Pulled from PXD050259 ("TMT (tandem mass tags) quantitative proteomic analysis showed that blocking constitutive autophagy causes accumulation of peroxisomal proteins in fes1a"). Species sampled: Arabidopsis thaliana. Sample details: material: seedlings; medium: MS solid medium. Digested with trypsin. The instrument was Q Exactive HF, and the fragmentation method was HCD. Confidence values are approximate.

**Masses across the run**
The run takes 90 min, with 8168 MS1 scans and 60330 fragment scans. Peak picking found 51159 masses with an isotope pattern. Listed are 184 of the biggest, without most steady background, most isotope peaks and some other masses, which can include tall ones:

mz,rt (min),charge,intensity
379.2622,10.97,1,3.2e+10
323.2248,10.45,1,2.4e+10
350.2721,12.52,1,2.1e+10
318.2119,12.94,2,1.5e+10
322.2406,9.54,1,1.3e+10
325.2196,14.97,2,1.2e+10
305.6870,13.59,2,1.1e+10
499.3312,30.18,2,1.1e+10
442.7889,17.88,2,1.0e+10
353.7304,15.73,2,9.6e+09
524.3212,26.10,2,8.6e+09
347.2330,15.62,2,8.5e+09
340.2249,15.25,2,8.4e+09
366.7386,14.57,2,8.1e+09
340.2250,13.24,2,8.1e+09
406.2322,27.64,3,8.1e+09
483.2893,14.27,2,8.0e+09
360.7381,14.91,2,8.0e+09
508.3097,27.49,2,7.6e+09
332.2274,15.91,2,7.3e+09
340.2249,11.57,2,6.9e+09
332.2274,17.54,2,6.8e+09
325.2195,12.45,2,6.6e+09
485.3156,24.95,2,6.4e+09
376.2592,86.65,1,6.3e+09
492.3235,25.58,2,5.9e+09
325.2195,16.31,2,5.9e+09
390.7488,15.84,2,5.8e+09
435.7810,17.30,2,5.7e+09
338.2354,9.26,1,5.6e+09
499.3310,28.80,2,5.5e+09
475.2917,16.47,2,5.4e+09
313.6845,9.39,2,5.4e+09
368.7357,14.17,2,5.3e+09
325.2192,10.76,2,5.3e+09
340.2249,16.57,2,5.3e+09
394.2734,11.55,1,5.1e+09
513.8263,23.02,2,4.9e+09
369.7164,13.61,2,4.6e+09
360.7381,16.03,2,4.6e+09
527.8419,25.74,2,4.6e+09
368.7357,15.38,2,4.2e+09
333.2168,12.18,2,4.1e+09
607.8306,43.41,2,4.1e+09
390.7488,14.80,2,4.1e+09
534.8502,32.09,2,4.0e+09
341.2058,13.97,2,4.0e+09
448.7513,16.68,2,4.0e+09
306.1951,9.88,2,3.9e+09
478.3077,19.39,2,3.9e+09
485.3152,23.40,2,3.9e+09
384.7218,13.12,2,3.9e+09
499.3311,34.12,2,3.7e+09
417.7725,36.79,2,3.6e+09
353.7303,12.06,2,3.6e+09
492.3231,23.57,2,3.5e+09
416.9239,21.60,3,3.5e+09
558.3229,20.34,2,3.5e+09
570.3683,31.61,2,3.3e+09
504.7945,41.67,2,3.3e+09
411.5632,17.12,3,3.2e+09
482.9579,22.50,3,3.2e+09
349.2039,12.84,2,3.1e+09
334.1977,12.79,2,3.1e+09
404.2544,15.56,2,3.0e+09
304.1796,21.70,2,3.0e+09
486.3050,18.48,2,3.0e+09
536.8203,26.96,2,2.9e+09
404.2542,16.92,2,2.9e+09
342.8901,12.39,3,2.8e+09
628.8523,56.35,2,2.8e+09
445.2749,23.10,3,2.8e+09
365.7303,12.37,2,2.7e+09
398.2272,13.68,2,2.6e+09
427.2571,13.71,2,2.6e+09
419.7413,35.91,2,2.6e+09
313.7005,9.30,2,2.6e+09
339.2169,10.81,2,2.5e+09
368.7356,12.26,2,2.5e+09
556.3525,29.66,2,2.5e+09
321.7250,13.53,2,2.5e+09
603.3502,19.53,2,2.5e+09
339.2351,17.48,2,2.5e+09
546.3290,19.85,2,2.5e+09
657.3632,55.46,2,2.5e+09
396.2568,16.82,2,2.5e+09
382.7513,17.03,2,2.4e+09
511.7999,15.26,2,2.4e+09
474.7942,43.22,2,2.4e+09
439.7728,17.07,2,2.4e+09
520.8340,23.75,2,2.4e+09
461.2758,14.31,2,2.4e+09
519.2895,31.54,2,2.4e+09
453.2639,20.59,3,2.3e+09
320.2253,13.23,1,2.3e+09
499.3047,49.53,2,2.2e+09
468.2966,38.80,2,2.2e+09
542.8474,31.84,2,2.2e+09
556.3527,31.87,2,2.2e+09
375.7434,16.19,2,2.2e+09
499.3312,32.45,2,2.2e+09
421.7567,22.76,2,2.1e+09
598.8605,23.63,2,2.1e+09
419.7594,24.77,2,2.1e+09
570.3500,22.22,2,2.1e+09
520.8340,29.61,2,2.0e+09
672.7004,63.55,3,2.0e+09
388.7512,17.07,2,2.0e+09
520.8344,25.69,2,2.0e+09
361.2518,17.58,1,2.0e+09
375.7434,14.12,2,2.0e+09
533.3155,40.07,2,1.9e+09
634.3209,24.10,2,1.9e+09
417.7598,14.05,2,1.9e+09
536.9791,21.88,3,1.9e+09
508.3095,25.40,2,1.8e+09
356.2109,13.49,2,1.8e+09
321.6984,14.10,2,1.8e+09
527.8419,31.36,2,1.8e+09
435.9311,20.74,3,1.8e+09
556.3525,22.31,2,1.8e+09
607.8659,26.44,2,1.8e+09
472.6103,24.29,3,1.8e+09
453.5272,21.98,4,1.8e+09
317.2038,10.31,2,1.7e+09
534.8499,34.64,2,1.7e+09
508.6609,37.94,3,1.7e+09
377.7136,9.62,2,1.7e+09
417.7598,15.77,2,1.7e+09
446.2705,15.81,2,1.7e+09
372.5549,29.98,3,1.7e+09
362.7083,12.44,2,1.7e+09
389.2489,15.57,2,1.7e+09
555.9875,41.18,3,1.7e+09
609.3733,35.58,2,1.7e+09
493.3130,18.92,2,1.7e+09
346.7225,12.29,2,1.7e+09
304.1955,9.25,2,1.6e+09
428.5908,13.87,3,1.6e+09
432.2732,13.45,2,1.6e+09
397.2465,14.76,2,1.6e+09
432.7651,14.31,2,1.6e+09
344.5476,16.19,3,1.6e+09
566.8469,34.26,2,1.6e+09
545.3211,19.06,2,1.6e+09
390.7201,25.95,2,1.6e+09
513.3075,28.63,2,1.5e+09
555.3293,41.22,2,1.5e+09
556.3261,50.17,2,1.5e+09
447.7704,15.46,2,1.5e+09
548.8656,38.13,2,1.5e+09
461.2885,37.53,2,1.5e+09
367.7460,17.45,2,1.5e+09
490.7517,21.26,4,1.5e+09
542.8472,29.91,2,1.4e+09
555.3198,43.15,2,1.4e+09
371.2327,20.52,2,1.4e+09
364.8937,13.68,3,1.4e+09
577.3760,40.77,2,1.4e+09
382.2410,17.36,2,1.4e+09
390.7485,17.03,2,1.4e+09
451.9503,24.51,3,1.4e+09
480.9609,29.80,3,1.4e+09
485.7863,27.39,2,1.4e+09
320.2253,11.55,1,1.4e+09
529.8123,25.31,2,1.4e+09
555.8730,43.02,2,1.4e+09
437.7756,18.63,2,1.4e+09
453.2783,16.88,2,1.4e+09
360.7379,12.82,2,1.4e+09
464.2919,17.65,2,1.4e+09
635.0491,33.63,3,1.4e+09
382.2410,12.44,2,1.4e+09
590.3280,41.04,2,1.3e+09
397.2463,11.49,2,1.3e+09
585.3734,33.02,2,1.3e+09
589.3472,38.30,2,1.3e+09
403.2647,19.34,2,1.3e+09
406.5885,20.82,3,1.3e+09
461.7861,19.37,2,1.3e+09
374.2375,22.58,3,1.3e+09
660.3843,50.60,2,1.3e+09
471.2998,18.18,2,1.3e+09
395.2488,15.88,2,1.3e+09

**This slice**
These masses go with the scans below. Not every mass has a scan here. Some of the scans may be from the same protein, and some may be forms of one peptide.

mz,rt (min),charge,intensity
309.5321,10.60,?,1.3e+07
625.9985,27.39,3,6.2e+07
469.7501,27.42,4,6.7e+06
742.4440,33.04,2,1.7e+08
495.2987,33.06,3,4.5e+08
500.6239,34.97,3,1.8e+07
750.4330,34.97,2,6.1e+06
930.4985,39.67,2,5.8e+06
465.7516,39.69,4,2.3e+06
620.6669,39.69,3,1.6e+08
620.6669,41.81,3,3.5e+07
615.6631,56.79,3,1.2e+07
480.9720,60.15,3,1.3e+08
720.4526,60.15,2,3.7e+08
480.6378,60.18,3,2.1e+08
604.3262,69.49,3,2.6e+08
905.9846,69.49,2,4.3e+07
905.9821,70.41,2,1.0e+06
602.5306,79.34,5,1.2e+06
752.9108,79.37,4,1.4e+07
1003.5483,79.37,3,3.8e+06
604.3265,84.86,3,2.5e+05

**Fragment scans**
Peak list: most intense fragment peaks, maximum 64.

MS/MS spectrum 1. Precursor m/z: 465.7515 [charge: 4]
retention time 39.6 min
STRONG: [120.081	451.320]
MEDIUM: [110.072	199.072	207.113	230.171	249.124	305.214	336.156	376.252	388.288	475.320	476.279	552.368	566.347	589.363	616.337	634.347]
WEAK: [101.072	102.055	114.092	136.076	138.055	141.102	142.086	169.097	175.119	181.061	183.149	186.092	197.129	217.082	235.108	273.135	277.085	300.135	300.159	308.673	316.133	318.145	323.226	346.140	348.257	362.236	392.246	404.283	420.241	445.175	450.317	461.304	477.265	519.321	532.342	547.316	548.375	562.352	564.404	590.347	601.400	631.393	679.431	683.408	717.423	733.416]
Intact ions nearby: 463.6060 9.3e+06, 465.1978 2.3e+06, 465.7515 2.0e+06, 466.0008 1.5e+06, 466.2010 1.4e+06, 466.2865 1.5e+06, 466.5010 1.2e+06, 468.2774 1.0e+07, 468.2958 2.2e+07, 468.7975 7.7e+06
Putative peptide: [+304.2071]-GNASVPAM[+15.9949]EMTK[+304.2071], 95%
From: 5-methyltetrahydropteroyltriglutamate--homocysteine methyltransferase 1 (MS1, O50008) (or a close relative)
Peak assignments:
- y1, 451.320
- y2, 552.368
- y3, 683.408
- b1, 362.236
- b2, 476.279
- b3, 547.316
- b4, 634.347
- b5, 733.416
- b4-H2O, 616.337
- a3, 519.321
- immonium E, 102.055
- cleaved tag, 305.214

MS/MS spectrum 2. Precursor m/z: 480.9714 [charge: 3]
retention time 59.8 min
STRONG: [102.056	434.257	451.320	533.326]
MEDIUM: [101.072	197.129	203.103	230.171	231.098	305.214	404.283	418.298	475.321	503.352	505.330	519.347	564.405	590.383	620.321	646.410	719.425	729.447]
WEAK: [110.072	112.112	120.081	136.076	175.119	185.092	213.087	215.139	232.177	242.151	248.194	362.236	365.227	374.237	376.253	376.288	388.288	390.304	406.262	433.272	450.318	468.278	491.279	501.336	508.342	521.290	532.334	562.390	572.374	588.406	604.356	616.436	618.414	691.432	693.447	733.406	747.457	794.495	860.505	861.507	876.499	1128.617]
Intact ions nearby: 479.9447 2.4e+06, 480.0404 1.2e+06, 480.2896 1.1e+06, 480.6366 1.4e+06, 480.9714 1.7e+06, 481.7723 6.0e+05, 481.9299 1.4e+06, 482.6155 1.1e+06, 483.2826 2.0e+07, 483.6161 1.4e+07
Putative peptide: [+304.2071]-EVITELK[+304.2071] with an M+1 precursor, 75%; or [+304.2071]-EVLTELK[+304.2071] with an M+1 precursor, 25%
From: 5-methyltetrahydropteroyltriglutamate--homocysteine methyltransferase 1 (MS1, O50008) (or a close relative)
Peak assignments (best match):
- y1, 451.320
- y2, 564.405
- y3, 693.447
- y4, 794.495
- b1, 434.257
- b2, 533.326
- b3, 646.410
- b4, 747.457
- b5, 876.499
- b4-H2O, 729.447
- a1, 406.262
- a2, 505.330
- a3, 618.414
- int(IT-H2O), 197.129
- int(TE-CO), 203.103
- int(TE-H2O), 213.087
- int(IT), 215.139
- int(TE), 231.098
- immonium E, 102.056
- cleaved tag, 305.214

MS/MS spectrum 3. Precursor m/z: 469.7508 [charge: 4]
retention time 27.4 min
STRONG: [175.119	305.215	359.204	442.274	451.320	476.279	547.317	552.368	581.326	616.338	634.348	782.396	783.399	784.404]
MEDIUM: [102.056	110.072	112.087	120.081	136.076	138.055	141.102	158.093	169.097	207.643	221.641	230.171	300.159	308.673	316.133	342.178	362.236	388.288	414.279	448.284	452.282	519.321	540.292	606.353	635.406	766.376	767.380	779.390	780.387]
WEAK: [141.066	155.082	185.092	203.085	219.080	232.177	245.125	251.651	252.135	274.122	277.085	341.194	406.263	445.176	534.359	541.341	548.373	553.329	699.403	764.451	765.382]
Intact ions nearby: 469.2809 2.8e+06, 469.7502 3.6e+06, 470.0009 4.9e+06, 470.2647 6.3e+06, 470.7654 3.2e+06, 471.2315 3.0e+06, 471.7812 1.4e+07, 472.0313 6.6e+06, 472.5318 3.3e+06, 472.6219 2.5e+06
Against scan 1, the neutral mass is about 16.00 Da heavier. The peaks in common include scan 1's b1, b2, b3, b4, y1 and y2. Shifted by that mass: scan 1's y3 to 699.403.
Putative peptide: [+304.2071]-GNASVPAM[+15.9949]EM[+15.9949]TK[+304.2071], 99%
From: 5-methyltetrahydropteroyltriglutamate--homocysteine methyltransferase 1 (MS1, O50008) (or a close relative)
Peak assignments:
- y1, 451.320
- y2, 552.368
- y3, 699.403
- b1, 362.236
- b2, 476.279
- b3, 547.317
- b4, 634.348
- y2-H2O, 534.359
- y3-CH4SO, 635.406
- y4-CH4SO, 764.451
- b4-H2O, 616.338
- a2, 448.284
- a3, 519.321
- a4, 606.353
- int(PAM[+15.9949]), 316.133
- int(PAM[+15.9949]E), 445.176
- immonium E, 102.056
- cleaved tag, 305.215

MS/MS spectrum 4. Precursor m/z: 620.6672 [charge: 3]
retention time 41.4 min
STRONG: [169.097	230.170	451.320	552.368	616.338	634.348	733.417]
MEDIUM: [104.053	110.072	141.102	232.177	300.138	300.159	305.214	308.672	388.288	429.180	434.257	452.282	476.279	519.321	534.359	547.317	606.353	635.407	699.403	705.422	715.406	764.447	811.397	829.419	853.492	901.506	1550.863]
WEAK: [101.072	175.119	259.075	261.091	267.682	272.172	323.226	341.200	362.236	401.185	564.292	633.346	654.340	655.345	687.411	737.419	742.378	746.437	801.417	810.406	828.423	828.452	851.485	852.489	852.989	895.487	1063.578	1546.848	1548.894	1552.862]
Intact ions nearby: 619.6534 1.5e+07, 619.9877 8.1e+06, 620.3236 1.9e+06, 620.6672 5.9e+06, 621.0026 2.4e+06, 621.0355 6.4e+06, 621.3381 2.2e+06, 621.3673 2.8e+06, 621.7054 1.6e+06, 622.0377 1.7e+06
Same neutral mass as scan 1, at another charge, but 2 min later. A modification may sit on another residue here, which would move the fragments between the two sites. The peaks in common include scan 1's b1, b2, b3, b4, b5, y1 and y2.
Putative peptide: [+304.2071]-GNASVPAMEM[+15.9949]TK[+304.2071], 99%
From: 5-methyltetrahydropteroyltriglutamate--homocysteine methyltransferase 1 (MS1, O50008) (or a close relative)
Peak assignments:
- y1, 451.320
- y2, 552.368
- y3, 699.403
- y4, 828.452
- y7++, 564.292
- b1, 362.236
- b2, 476.279
- b3, 547.317
- b4, 634.348
- b5, 733.417
- b7, 901.506
- y2-H2O, 534.359
- y2-H2O++, 267.682
- y3-CH4SO, 635.407
- y3-H2O++, 341.200
- y4-CH4SO, 764.447
- y5-CH4SO, 895.487
- y7-CH4SO, 1063.578
- b4-H2O, 616.338
- b5-H2O, 715.406
- a3, 519.321
- a4, 606.353
- a5, 705.422
- int(PA-CO), 141.102
- int(PA), 169.097
- int(ME), 261.091
- int(PAM), 300.138
- int(PAME), 429.180
- immonium M, 104.053
- cleaved tag, 305.214

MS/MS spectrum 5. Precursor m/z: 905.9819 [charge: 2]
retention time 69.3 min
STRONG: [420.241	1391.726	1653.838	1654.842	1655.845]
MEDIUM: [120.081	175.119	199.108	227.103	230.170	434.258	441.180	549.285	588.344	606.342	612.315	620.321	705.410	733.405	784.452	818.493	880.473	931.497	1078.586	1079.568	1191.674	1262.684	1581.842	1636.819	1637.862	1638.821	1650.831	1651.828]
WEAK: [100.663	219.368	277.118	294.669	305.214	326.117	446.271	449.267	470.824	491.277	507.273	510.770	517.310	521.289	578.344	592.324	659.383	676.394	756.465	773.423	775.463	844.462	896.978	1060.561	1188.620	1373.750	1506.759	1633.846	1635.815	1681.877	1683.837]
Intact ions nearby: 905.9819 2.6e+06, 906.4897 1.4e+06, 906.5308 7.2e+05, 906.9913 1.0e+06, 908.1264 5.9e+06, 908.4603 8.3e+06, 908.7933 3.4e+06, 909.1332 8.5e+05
Putative peptide: [+304.2071]-DEALFSANAAALASR, 99%
From: 5-methyltetrahydropteroyltriglutamate--homocysteine methyltransferase 1 (MS1, O50008)
Peak assignments:
- y1, 175.119
- y4, 446.271
- y5, 517.310
- y6, 588.344
- y7, 659.383
- y8, 773.423
- y9, 844.462
- y10, 931.497
- y13, 1262.684
- y14, 1391.726
- b1, 420.241
- b2, 549.285
- b3, 620.321
- b4, 733.405
- b5, 880.473
- y11-H2O, 1060.561
- a2, 521.289
- a3, 592.324
- a4, 705.410
- p-H2O++, 896.978
- immonium F, 120.081
- cleaved tag, 305.214

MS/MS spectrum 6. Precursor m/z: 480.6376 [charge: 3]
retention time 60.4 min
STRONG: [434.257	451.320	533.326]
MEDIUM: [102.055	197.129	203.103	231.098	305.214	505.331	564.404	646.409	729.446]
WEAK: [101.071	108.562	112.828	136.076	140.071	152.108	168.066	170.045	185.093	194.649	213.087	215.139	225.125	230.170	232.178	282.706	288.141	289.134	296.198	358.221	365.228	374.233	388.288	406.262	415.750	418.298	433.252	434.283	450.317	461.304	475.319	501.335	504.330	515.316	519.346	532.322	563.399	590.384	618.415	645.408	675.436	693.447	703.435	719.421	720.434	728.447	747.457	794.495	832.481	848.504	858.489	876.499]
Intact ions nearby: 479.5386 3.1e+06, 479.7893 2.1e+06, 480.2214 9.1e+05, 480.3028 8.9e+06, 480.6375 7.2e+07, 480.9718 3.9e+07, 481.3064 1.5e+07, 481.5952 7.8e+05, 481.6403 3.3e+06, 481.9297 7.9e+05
Putative peptide: [+304.2071]-EVITELK[+304.2071], 50%; or [+304.2071]-EVLTELK[+304.2071], 50%
From: 5-methyltetrahydropteroyltriglutamate--homocysteine methyltransferase 1 (MS1, O50008) (or a close relative)
Peak assignments (best match):
- y1, 451.320
- y2, 564.404
- y2++, 282.706
- y3, 693.447
- y4, 794.495
- b1, 434.257
- b2, 533.326
- b3, 646.409
- b4, 747.457
- b5, 876.499
- y3-H2O, 675.436
- b2-H2O, 515.316
- b4-H2O, 729.446
- b5-H2O, 858.489
- a1, 406.262
- a2, 505.331
- a3, 618.415
- a5, 848.504
- int(IT-H2O), 197.129
- int(TE-CO), 203.103
- int(TE-H2O), 213.087
- int(IT), 215.139
- int(TE), 231.098
- immonium E, 102.055
- cleaved tag, 305.214

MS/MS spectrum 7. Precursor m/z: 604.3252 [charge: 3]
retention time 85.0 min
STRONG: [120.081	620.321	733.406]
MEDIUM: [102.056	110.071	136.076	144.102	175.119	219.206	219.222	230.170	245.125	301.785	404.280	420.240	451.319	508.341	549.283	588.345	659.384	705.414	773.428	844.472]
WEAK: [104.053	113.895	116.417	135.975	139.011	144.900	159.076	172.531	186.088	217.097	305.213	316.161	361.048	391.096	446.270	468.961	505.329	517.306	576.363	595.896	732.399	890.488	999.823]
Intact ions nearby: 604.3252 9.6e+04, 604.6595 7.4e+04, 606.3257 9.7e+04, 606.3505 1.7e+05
Same neutral mass as scan 5, at another charge, but 16 min later. The peaks in common include that scan's b4, y1, y4, y5, y6, y7, y8 and y9.
Putative peptide: [+304.2071]-DEALFSANAAALASR, 99%
From: 5-methyltetrahydropteroyltriglutamate--homocysteine methyltransferase 1 (MS1, O50008)
Peak assignments:
- y1, 175.119
- y4, 446.270
- y5, 517.306
- y6, 588.345
- y7, 659.384
- y8, 773.428
- y9, 844.472
- b1, 420.240
- b2, 549.283
- b3, 620.321
- b4, 733.406
- y2-NH3, 245.125
- y3-NH3, 316.161
- a4, 705.414
- int(SA), 159.076
- int(AN), 186.088
- immonium E, 102.056
- immonium F, 120.081
- cleaved tag, 305.213

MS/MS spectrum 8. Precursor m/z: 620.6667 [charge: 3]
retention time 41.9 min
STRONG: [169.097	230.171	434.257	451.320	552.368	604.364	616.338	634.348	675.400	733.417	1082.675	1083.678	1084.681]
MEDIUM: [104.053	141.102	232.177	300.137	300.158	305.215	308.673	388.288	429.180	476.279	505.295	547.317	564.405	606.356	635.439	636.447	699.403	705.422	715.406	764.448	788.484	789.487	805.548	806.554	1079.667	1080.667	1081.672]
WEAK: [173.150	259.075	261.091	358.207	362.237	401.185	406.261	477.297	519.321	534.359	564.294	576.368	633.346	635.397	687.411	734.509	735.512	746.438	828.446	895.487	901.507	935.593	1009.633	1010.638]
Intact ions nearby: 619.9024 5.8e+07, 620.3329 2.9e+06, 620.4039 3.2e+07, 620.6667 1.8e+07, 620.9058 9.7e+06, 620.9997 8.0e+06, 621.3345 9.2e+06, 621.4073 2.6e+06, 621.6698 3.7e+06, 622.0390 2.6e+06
Same neutral mass as scan 1, at another charge, but 2 min later. A modification may sit on another residue here, which would move the fragments between the two sites. The peaks in common include that scan's b1, b2, b3, b4, b5, y1 and y2.
Putative peptide: [+304.2071]-GNASVPAMEM[+15.9949]TK[+304.2071], 99%
From: 5-methyltetrahydropteroyltriglutamate--homocysteine methyltransferase 1 (MS1, O50008) (or a close relative)
Peak assignments:
- y1, 451.320
- y2, 552.368
- y3, 699.403
- y4, 828.446
- y7++, 564.294
- b1, 362.237
- b2, 476.279
- b3, 547.317
- b4, 634.348
- b5, 733.417
- b7, 901.507
- y2-H2O, 534.359
- y4-CH4SO, 764.448
- y5-CH4SO, 895.487
- b4-H2O, 616.338
- b5-H2O, 715.406
- a3, 519.321
- a4, 606.356
- a5, 705.422
- int(PAM), 300.137
- int(PAME), 429.180
- immonium M, 104.053
- cleaved tag, 305.215

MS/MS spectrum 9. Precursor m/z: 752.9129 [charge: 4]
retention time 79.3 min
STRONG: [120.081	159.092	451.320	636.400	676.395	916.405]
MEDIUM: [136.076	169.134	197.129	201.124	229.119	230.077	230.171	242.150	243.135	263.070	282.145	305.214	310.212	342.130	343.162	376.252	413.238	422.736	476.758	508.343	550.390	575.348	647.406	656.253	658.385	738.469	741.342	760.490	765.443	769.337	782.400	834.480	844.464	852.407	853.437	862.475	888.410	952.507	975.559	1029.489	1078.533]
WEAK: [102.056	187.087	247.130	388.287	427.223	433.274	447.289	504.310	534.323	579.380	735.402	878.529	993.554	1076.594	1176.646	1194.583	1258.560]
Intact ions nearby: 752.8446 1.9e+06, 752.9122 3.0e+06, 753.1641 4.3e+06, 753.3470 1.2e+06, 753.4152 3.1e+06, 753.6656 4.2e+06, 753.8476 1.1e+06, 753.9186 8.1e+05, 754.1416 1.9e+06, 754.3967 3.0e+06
Putative peptide: [+304.2071]-AAGATWIQLDEPVLVM[+15.9949]DLEGQK[+304.2071], 99%
From: 5-methyltetrahydropteroyltriglutamate--homocysteine methyltransferase 1 (MS1, O50008)
Peak assignments:
- y1, 451.320
- y2, 579.380
- y3, 636.400
- y4, 765.443
- y5, 878.529
- y6, 993.554
- b1, 376.252
- b2, 447.289
- b3, 504.310
- b4, 575.348
- b5, 676.395
- b6, 862.475
- b7, 975.559
- y7-CH4SO, 1076.594
- b5-H2O, 658.385
- b6-H2O, 844.464
- a6, 834.480
- int(PVL), 310.212
- int(DEP), 342.130
- immonium E, 102.056
- immonium W, 159.092
- cleaved tag, 305.214

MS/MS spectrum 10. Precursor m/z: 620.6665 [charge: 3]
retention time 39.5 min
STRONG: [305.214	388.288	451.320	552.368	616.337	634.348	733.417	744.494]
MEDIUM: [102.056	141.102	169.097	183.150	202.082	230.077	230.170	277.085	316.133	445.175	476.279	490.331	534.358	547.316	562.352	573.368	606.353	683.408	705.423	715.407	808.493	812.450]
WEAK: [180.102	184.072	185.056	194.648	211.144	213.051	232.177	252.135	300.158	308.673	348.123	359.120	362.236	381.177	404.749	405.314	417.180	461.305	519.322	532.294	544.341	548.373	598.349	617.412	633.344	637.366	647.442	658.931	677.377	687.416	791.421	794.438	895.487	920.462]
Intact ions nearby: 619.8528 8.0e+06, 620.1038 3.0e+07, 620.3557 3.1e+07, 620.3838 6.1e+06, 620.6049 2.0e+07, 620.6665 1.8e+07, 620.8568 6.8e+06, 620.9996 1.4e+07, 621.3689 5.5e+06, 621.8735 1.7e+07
Same precursor as scan 8, but 2 min earlier. A modification may sit on another residue here, which would move the fragments between the two sites. Shared peaks include that scan's b1, b2, b3, b4, b5, y1 and y2.
Putative peptide: [+304.2071]-GNASVPAM[+15.9949]EMTK[+304.2071], 99%
From: 5-methyltetrahydropteroyltriglutamate--homocysteine methyltransferase 1 (MS1, O50008) (or a close relative)
Peak assignments:
- y1, 451.320
- y2, 552.368
- y3, 683.408
- y4, 812.450
- b1, 362.236
- b2, 476.279
- b3, 547.316
- b4, 634.348
- b5, 733.417
- y2-H2O, 534.358
- y4-H2O, 794.438
- y5-CH4SO, 895.487
- b4-H2O, 616.337
- b5-H2O, 715.407
- a3, 519.322
- a4, 606.353
- a5, 705.423
- int(PAM[+15.9949]), 316.133
- int(AM[+15.9949]E), 348.123
- int(PAM[+15.9949]E), 445.175
- immonium E, 102.056
- cleaved tag, 305.214

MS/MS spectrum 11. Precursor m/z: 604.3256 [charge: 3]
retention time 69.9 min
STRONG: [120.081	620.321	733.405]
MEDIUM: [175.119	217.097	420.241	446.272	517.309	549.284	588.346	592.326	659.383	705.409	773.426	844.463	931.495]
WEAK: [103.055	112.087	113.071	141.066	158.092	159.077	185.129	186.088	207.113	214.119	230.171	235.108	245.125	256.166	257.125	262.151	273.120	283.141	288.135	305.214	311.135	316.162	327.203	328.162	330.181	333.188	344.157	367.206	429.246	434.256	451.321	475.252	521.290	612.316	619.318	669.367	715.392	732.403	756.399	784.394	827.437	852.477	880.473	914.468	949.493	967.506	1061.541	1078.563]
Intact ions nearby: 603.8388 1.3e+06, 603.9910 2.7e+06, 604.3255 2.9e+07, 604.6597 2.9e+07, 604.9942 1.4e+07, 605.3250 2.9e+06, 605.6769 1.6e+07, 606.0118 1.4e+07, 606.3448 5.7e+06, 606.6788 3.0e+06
The same precursor as scan 7, but 15 min earlier. Recurring here: that scan's b4, y1, y4, y5, y6, y7, y8 and y9.
Putative peptide: [+304.2071]-DEALFSANAAALASR, 99%
From: 5-methyltetrahydropteroyltriglutamate--homocysteine methyltransferase 1 (MS1, O50008)
Peak assignments:
- y1, 175.119
- y2, 262.151
- y3, 333.188
- y4, 446.272
- y5, 517.309
- y6, 588.346
- y7, 659.383
- y8, 773.426
- y9, 844.463
- y10, 931.495
- y11, 1078.563
- b1, 420.241
- b2, 549.284
- b3, 620.321
- b4, 733.405
- b5, 880.473
- b6, 967.506
- y1-NH3, 158.092
- y2-NH3, 245.125
- y3-NH3, 316.162
- y4-NH3, 429.246
- y8-NH3, 756.399
- y9-NH3, 827.437
- y10-NH3, 914.468
- y11-NH3, 1061.541
- b4-H2O, 715.392
- b6-H2O, 949.493
- a2, 521.290
- a3, 592.326
- a4, 705.409
- a5, 852.477
- int(SA-H2O), 141.066
- int(SA), 159.077
- int(AL), 185.129
- int(AN), 186.088
- int(FS-CO), 207.113
- int(AAA), 214.119
- int(FS-H2O), 217.097
- int(FS), 235.108
- int(AAL), 256.166
- int(ANA), 257.125
- int(SAN), 273.120
- int(AAAL), 327.203
- int(ANAA), 328.162
- int(SANA), 344.157
- immonium R-NH3, 112.087
- immonium F, 120.081
- cleaved tag, 305.214

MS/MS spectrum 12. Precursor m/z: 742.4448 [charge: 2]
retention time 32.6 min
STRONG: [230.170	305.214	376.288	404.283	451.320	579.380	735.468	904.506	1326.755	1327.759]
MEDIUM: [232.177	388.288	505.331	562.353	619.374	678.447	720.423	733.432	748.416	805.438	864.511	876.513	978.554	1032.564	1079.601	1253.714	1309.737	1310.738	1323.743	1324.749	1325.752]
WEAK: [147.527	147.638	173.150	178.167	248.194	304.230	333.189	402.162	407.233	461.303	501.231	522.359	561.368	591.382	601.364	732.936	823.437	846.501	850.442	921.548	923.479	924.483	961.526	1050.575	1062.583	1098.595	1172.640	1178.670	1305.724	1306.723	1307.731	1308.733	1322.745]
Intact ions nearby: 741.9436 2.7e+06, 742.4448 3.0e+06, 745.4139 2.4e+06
Putative peptide: [+304.2071]-VTNEGVQK[+304.2071] with an M+1 precursor, 99%
From: 5-methyltetrahydropteroyltriglutamate--homocysteine methyltransferase 1 (MS1, O50008)
Peak assignments:
- y1, 451.320
- y2, 579.380
- y3, 678.447
- y4, 735.468
- y5, 864.511
- y6, 978.554
- y7, 1079.601
- b1, 404.283
- b2, 505.331
- b3, 619.374
- b4, 748.416
- b5, 805.438
- b6, 904.506
- b7, 1032.564
- y2-H2O, 561.368
- y2-NH3, 562.353
- y5-H2O, 846.501
- y6-NH3, 961.526
- y7-NH3, 1062.583
- b3-H2O, 601.364
- a1, 376.288
- a3, 591.382
- a4, 720.423
- a6, 876.513
- p-H2O++, 732.936
- p-NH3++, 733.432
- int(TNEG), 402.162
- cleaved tag, 305.214

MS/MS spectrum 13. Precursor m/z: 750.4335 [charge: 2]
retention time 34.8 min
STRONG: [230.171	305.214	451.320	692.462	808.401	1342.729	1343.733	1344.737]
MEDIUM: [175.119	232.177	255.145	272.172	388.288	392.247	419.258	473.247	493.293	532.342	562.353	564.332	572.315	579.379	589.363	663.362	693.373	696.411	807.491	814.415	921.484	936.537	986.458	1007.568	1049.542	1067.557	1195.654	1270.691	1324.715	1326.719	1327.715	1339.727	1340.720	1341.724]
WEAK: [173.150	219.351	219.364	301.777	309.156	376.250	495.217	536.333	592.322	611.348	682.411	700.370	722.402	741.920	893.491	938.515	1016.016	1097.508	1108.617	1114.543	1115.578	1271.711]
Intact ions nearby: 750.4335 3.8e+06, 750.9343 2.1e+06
Putative peptide: [+304.2071]-STAEDLQK[+304.2071], 99%
From: 5-methyltetrahydropteroyltriglutamate--homocysteine methyltransferase 1 (MS1, O50008)
Peak assignments:
- y1, 451.320
- y2, 579.379
- y3, 692.462
- y4, 807.491
- y5, 936.537
- y6, 1007.568
- y7, 1108.617
- b1, 392.247
- b2, 493.293
- b3, 564.332
- b4, 693.373
- b5, 808.401
- b6, 921.484
- b7, 1049.542
- y2-NH3, 562.353
- a3, 536.333
- a6, 893.491
- p-NH3++, 741.920
- cleaved tag, 305.214

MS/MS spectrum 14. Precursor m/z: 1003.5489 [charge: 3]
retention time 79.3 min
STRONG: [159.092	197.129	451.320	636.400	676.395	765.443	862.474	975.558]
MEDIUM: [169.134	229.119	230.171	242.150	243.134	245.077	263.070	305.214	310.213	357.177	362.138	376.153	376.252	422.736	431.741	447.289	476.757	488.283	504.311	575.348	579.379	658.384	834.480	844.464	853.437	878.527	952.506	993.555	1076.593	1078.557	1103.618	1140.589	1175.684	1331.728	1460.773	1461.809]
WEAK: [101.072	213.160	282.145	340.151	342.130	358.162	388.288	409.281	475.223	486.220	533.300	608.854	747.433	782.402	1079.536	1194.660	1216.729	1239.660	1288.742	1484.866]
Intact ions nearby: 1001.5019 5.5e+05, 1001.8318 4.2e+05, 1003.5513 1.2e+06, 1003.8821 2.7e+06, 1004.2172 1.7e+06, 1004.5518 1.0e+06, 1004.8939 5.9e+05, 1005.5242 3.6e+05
Same neutral mass as scan 9, at another charge and at about the same time. Shared peaks include that scan's b6, b7, y1, y2, y3, y4, y5 and y6.
Putative peptide: [+304.2071]-AAGATWIQLDEPVLVM[+15.9949]DLEGQK[+304.2071], 99%
From: 5-methyltetrahydropteroyltriglutamate--homocysteine methyltransferase 1 (MS1, O50008)
Peak assignments:
- y1, 451.320
- y2, 579.379
- y3, 636.400
- y4, 765.443
- y5, 878.527
- y6, 993.555
- y7, 1140.589
- y8, 1239.660
- b1, 376.252
- b2, 447.289
- b3, 504.311
- b4, 575.348
- b5, 676.395
- b6, 862.474
- b7, 975.558
- b8, 1103.618
- b10, 1331.728
- b11, 1460.773
- y4-H2O, 747.433
- y7-CH4SO, 1076.593
- y9-CH4SO, 1288.742
- y11-CH4SO, 1484.866
- b5-H2O, 658.384
- b6-H2O, 844.464
- a6, 834.480
- int(PV-CO), 169.134
- int(PV), 197.129
- int(VL), 213.160
- int(LD), 229.119
- int(IQ), 242.150
- int(LE), 243.134
- int(DE), 245.077
- int(M[+15.9949]D), 263.070
- int(PVL), 310.213
- int(LDE-H2O), 340.151
- int(DEP), 342.130
- int(QLD), 357.177
- int(LDE), 358.162
- int(VM[+15.9949]D), 362.138
- int(M[+15.9949]DL), 376.153
- int(PVLV), 409.281
- int(LVM[+15.9949]D), 475.223
- int(QLDE), 486.220
- immonium Q, 101.072
- immonium W, 159.092
- cleaved tag, 305.214

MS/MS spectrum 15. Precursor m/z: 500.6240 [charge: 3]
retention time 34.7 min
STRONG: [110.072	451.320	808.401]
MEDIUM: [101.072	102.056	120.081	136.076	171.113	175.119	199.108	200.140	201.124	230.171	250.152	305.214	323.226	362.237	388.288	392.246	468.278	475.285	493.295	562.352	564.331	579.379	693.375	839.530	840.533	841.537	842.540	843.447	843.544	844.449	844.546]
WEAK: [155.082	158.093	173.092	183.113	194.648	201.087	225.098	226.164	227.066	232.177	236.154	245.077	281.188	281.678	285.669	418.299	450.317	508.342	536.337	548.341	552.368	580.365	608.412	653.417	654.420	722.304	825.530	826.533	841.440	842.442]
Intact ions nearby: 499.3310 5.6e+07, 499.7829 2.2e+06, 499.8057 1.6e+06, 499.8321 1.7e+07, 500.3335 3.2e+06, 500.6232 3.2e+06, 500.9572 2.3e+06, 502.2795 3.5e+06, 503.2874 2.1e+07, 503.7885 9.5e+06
Same neutral mass as scan 13, at another charge and at about the same time. The peaks in common include scan 13's b1, b2, b3, b4, b5, y1 and y2.
Putative peptide: [+304.2071]-STAEDLQK[+304.2071], 99%
From: 5-methyltetrahydropteroyltriglutamate--homocysteine methyltransferase 1 (MS1, O50008)
Peak assignments:
- y1, 451.320
- y1++, 226.164
- y2, 579.379
- b1, 392.246
- b2, 493.295
- b3, 564.331
- b4, 693.375
- b5, 808.401
- y2-NH3, 562.352
- y2-NH3++, 281.678
- b2-H2O, 475.285
- a3, 536.337
- immonium Q, 101.072
- immonium E, 102.056
- cleaved tag, 305.214

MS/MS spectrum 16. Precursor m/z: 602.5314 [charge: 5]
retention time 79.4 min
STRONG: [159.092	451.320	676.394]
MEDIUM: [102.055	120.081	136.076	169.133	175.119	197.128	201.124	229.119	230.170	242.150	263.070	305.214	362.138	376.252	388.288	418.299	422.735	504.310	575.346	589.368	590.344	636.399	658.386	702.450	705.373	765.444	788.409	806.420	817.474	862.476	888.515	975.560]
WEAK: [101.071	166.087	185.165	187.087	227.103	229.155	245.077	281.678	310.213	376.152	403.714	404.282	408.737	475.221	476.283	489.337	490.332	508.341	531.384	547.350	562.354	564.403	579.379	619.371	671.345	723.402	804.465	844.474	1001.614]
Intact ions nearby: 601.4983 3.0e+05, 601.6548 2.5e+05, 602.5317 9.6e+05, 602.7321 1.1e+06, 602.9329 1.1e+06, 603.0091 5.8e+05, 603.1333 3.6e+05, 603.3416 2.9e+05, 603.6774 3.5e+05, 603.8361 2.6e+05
Same neutral mass as scan 9, at another charge and at about the same time. Recurring here: that scan's b4, b5, b6, b7, y1, y2, y3 and y4.
Putative peptide: [+304.2071]-AAGATWIQLDEPVLVM[+15.9949]DLEGQK[+304.2071], 90%
From: 5-methyltetrahydropteroyltriglutamate--homocysteine methyltransferase 1 (MS1, O50008)
Peak assignments:
- y1, 451.320
- y2, 579.379
- y3, 636.399
- y4, 765.444
- b1, 376.252
- b3, 504.310
- b4, 575.346
- b5, 676.394
- b6, 862.476
- b7, 975.560
- y2-NH3, 562.354
- y2-NH3++, 281.678
- y3-NH3, 619.371
- b5-H2O, 658.386
- a4, 547.350
- int(PV-CO), 169.133
- int(PV), 197.128
- int(LD-CO), 201.124
- int(EP), 227.103
- int(LD), 229.119
- int(IQ), 242.150
- int(DE), 245.077
- int(M[+15.9949]D), 263.070
- int(PVL), 310.213
- int(VM[+15.9949]D), 362.138
- int(M[+15.9949]DL), 376.152
- int(LVM[+15.9949]D), 475.221
- int(PVLVM[+15.9949]D), 671.345
- immonium Q, 101.071
- immonium E, 102.055
- immonium W, 159.092
- cleaved tag, 305.214

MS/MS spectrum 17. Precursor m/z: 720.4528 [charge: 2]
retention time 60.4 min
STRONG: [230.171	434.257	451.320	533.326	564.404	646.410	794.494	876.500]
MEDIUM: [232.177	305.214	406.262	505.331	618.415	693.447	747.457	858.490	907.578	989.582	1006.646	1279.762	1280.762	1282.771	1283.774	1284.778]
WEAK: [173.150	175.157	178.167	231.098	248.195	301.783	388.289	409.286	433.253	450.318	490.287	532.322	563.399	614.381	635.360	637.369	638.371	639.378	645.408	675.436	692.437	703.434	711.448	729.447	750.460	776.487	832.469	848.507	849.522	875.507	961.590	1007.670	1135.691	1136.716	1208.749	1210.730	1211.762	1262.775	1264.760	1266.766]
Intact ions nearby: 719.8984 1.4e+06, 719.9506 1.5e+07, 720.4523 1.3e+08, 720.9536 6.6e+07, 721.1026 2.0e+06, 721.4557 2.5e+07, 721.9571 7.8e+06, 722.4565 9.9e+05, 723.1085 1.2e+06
Putative peptide: [+304.2071]-EVITELK[+304.2071], 50%; or [+304.2071]-EVLTELK[+304.2071], 50%
From: 5-methyltetrahydropteroyltriglutamate--homocysteine methyltransferase 1 (MS1, O50008) (or a close relative)
Peak assignments (best match):
- y1, 451.320
- y2, 564.404
- y3, 693.447
- y4, 794.494
- y5, 907.578
- y6, 1006.646
- b1, 434.257
- b2, 533.326
- b3, 646.410
- b4, 747.457
- b5, 876.500
- b6, 989.582
- y3-H2O, 675.436
- y4-H2O, 776.487
- b4-H2O, 729.447
- b5-H2O, 858.490
- a1, 406.262
- a2, 505.331
- a3, 618.415
- a5, 848.507
- a6, 961.590
- p-H2O++, 711.448
- int(TE), 231.098
- cleaved tag, 305.214

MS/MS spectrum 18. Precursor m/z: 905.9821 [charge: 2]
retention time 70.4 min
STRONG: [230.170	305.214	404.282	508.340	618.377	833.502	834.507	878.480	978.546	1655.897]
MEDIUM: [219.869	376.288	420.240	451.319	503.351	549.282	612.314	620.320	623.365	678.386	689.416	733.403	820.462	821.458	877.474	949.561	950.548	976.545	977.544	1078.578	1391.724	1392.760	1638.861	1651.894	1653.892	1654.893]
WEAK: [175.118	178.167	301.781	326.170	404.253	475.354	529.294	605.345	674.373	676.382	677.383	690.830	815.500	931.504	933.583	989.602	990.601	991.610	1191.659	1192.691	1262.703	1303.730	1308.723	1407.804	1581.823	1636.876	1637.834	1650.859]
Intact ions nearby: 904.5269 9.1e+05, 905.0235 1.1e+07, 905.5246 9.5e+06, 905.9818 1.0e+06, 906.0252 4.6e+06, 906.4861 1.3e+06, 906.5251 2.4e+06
The same precursor as scan 5. Recurring here: that scan's b1, b2, b3, b4, y1, y10 and y14.
Putative peptide: [+304.2071]-DEALFSANAAALASR, 90%
From: 5-methyltetrahydropteroyltriglutamate--homocysteine methyltransferase 1 (MS1, O50008)
Peak assignments:
- y1, 175.118
- y10, 931.504
- y12, 1191.659
- y14, 1391.724
- b1, 420.240
- b2, 549.282
- b3, 620.320
- b4, 733.403
- cleaved tag, 305.214

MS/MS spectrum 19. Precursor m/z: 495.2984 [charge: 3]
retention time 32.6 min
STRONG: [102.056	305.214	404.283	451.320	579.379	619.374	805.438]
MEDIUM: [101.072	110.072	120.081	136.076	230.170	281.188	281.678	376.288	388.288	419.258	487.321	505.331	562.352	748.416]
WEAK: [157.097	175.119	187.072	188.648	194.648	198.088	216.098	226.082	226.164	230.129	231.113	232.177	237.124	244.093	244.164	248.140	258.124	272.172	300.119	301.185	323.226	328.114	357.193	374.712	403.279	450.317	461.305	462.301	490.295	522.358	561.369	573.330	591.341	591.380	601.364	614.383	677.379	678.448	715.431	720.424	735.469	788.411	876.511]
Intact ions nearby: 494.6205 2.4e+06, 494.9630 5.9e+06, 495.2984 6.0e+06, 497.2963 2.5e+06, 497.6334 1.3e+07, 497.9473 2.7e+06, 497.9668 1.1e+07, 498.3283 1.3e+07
Putative peptide: [+304.2071]-VTNEGVQK[+304.2071] with an M+1 precursor, 99%
From: 5-methyltetrahydropteroyltriglutamate--homocysteine methyltransferase 1 (MS1, O50008)
Peak assignments:
- y1, 451.320
- y1++, 226.164
- y2, 579.379
- y3, 678.448
- y4, 735.469
- b1, 404.283
- b2, 505.331
- b3, 619.374
- b4, 748.416
- b5, 805.438
- y2-H2O, 561.369
- y2-NH3, 562.352
- y2-NH3++, 281.678
- b2-H2O, 487.321
- b3-H2O, 601.364
- b5-NH3, 788.411
- a1, 376.288
- a3, 591.380
- a4, 720.424
- int(GV), 157.097
- int(EG), 187.072
- int(TN-H2O), 198.088
- int(TN), 216.098
- int(NE-H2O), 226.082
- int(NE), 244.093
- immonium Q, 101.072
- immonium E, 102.056
- cleaved tag, 305.214

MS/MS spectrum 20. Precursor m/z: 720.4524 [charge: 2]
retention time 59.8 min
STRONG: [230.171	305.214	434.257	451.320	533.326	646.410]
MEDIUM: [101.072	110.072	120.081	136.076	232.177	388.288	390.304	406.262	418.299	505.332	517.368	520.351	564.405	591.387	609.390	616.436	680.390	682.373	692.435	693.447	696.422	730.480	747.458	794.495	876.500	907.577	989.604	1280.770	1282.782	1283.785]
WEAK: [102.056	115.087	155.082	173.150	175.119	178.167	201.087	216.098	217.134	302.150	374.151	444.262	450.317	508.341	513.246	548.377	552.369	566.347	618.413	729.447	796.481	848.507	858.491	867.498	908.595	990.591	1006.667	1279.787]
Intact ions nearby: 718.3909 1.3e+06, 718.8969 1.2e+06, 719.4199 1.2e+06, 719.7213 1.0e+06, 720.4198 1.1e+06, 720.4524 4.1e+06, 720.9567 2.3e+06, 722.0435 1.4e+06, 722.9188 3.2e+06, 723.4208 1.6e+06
Putative peptide: [+304.2071]-EVITELK[+304.2071], 50%; or [+304.2071]-EVLTELK[+304.2071], 50%
From: 5-methyltetrahydropteroyltriglutamate--homocysteine methyltransferase 1 (MS1, O50008) (or a close relative)
Peak assignments (best match):
- y1, 451.320
- y2, 564.405
- y3, 693.447
- y4, 794.495
- y5, 907.577
- b1, 434.257
- b2, 533.326
- b3, 646.410
- b4, 747.458
- b5, 876.500
- b4-H2O, 729.447
- b5-H2O, 858.491
- a1, 406.262
- a2, 505.332
- a3, 618.413
- a5, 848.507
- immonium E, 102.056
- cleaved tag, 305.214

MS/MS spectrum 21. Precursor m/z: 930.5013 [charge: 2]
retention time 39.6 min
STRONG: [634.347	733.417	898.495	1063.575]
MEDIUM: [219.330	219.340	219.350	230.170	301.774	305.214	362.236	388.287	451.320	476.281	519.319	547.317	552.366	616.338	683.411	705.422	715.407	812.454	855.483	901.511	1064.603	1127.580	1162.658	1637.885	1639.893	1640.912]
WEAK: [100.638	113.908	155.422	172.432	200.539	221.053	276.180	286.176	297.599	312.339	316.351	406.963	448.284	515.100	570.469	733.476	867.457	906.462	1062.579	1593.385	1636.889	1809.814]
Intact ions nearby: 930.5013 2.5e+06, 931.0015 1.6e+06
Same neutral mass as scan 4, in a different charge state, but 2 min earlier. A modification may sit on another residue here, which would move the fragments between the two sites. Shared peaks include scan 4's b1, b2, b3, b4, b5, b7, y1 and y2.
Putative peptide: [+304.2071]-GNASVPAM[+15.9949]EMTK[+304.2071], 99%
From: 5-methyltetrahydropteroyltriglutamate--homocysteine methyltransferase 1 (MS1, O50008) (or a close relative)
Peak assignments:
- y1, 451.320
- y2, 552.366
- y3, 683.411
- y4, 812.454
- y7, 1127.580
- b1, 362.236
- b2, 476.281
- b3, 547.317
- b4, 634.347
- b5, 733.417
- b7, 901.511
- y7-CH4SO, 1063.575
- b4-H2O, 616.338
- b5-H2O, 715.407
- a2, 448.284
- a3, 519.319
- a5, 705.422
- p-CH4SO++, 898.495
- cleaved tag, 305.214

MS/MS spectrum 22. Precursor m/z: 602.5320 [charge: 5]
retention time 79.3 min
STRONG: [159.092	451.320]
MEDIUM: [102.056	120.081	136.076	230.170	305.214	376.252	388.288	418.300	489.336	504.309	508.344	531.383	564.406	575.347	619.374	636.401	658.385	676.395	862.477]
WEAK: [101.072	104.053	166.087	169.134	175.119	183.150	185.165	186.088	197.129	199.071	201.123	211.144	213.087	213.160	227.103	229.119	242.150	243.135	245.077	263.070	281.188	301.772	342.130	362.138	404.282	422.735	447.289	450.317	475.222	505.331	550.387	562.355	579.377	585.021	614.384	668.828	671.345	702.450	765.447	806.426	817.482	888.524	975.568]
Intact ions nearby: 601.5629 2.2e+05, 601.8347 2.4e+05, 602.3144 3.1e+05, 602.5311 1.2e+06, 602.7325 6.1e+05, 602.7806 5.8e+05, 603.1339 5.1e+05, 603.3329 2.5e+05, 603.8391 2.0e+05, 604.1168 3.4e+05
The same neutral mass as scan 9, in a different charge state and at about the same time. Recurring here: that scan's b4, b5, b6, b7, y1, y2, y3 and y4.
Putative peptide: [+304.2071]-AAGATWIQLDEPVLVM[+15.9949]DLEGQK[+304.2071], 99%
From: 5-methyltetrahydropteroyltriglutamate--homocysteine methyltransferase 1 (MS1, O50008)
Peak assignments:
- y1, 451.320
- y2, 579.377
- y3, 636.401
- y4, 765.447
- b1, 376.252
- b2, 447.289
- b3, 504.309
- b4, 575.347
- b5, 676.395
- b6, 862.477
- b7, 975.568
- y2-NH3, 562.355
- y3-NH3, 619.374
- b5-H2O, 658.385
- int(PV-CO), 169.134
- int(VL-CO), 185.165
- int(GQ), 186.088
- int(PV), 197.129
- int(LD-CO), 201.123
- int(VL), 213.160
- int(EP), 227.103
- int(LD), 229.119
- int(IQ), 242.150
- int(LE), 243.135
- int(DE), 245.077
- int(M[+15.9949]D), 263.070
- int(DEP), 342.130
- int(VM[+15.9949]D), 362.138
- int(LVM[+15.9949]D), 475.222
- int(PVLVM[+15.9949]D), 671.345
- immonium Q, 101.072
- immonium E, 102.056
- immonium M, 104.053
- immonium W, 159.092
- cleaved tag, 305.214

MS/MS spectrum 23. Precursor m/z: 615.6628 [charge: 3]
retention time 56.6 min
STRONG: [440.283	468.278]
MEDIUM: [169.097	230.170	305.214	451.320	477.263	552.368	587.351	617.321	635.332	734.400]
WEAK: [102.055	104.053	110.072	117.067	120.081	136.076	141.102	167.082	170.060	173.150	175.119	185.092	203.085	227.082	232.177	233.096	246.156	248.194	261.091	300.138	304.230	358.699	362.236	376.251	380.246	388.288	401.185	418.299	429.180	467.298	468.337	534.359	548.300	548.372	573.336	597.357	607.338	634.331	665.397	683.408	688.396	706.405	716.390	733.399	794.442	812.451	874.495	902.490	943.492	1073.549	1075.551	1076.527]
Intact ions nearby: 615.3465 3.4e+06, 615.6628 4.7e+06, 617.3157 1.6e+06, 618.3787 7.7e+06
Compared with scan 1, this peptide measures about 15.01 Da lighter. Recurring here: scan 1's b1, y1, y2 and y3.
Putative peptide: [+304.2071]-GN[+0.9840]ASVPAMEMTK[+304.2071], 99%
From: 5-methyltetrahydropteroyltriglutamate--homocysteine methyltransferase 1 (MS1, O50008) (or a close relative)
Peak assignments:
- y1, 451.320
- y2, 552.368
- y3, 683.408
- y4, 812.451
- y5, 943.492
- b1, 362.236
- b2, 477.263
- b3, 548.300
- b4, 635.332
- b5, 734.400
- b7, 902.490
- y2-H2O, 534.359
- y3-H2O, 665.397
- y4-H2O, 794.442
- b4-H2O, 617.321
- b5-H2O, 716.390
- a4, 607.338
- a5, 706.405
- a7, 874.495
- int(PAM), 300.138
- int(PAME), 429.180
- immonium E, 102.055
- immonium M, 104.053
- cleaved tag, 305.214

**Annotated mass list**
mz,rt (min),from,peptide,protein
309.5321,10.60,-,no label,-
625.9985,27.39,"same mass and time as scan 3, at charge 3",[+304.2071]-GNASVPAM[+15.9949]EM[+15.9949]TK[+304.2071],MS1 (or a close relative)
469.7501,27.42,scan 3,[+304.2071]-GNASVPAM[+15.9949]EM[+15.9949]TK[+304.2071],MS1 (or a close relative)
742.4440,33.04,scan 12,[+304.2071]-VTNEGVQK[+304.2071] with an M+1 precursor,MS1
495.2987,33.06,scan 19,[+304.2071]-VTNEGVQK[+304.2071] with an M+1 precursor,MS1
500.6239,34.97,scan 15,[+304.2071]-STAEDLQK[+304.2071],MS1
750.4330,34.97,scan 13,[+304.2071]-STAEDLQK[+304.2071],MS1
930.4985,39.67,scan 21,[+304.2071]-GNASVPAM[+15.9949]EMTK[+304.2071],MS1 (or a close relative)
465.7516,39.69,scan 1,[+304.2071]-GNASVPAM[+15.9949]EMTK[+304.2071],MS1 (or a close relative)
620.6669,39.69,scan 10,[+304.2071]-GNASVPAM[+15.9949]EMTK[+304.2071],MS1 (or a close relative)
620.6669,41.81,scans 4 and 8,[+304.2071]-GNASVPAMEM[+15.9949]TK[+304.2071],MS1 (or a close relative)
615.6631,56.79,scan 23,[+304.2071]-GN[+0.9840]ASVPAMEMTK[+304.2071],MS1 (or a close relative)
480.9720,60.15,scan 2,[+304.2071]-EVITELK[+304.2071] with an M+1 precursor (I or L uncertain),MS1 (or a close relative)
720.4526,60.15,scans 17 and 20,[+304.2071]-EVITELK[+304.2071] (I or L uncertain),MS1 (or a close relative)
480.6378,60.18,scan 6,[+304.2071]-EVITELK[+304.2071] (I or L uncertain),MS1 (or a close relative)
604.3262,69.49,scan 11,[+304.2071]-DEALFSANAAALASR,MS1
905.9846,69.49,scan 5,[+304.2071]-DEALFSANAAALASR,MS1
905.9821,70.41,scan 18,[+304.2071]-DEALFSANAAALASR,MS1
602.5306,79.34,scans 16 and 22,[+304.2071]-AAGATWIQLDEPVLVM[+15.9949]DLEGQK[+304.2071],MS1
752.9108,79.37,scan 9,[+304.2071]-AAGATWIQLDEPVLVM[+15.9949]DLEGQK[+304.2071],MS1
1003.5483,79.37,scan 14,[+304.2071]-AAGATWIQLDEPVLVM[+15.9949]DLEGQK[+304.2071],MS1
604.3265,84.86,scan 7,[+304.2071]-DEALFSANAAALASR,MS1

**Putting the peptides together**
- Scans 1, 2, 3, 4, 5, 6, 7, 8, 9, 10, 11, 12, 13, 14, 15, 16, 17, 18, 19, 20, 21, 22 and 23: 6 peptides of 5-methyltetrahydropteroyltriglutamate--homocysteine methyltransferase 1 (MS1, O50008). These scans cover residues 29-36, 100-111, 190-218, 373-387 and 393-400 of its 765 residues. 2 of the peptides could also come from a close relative.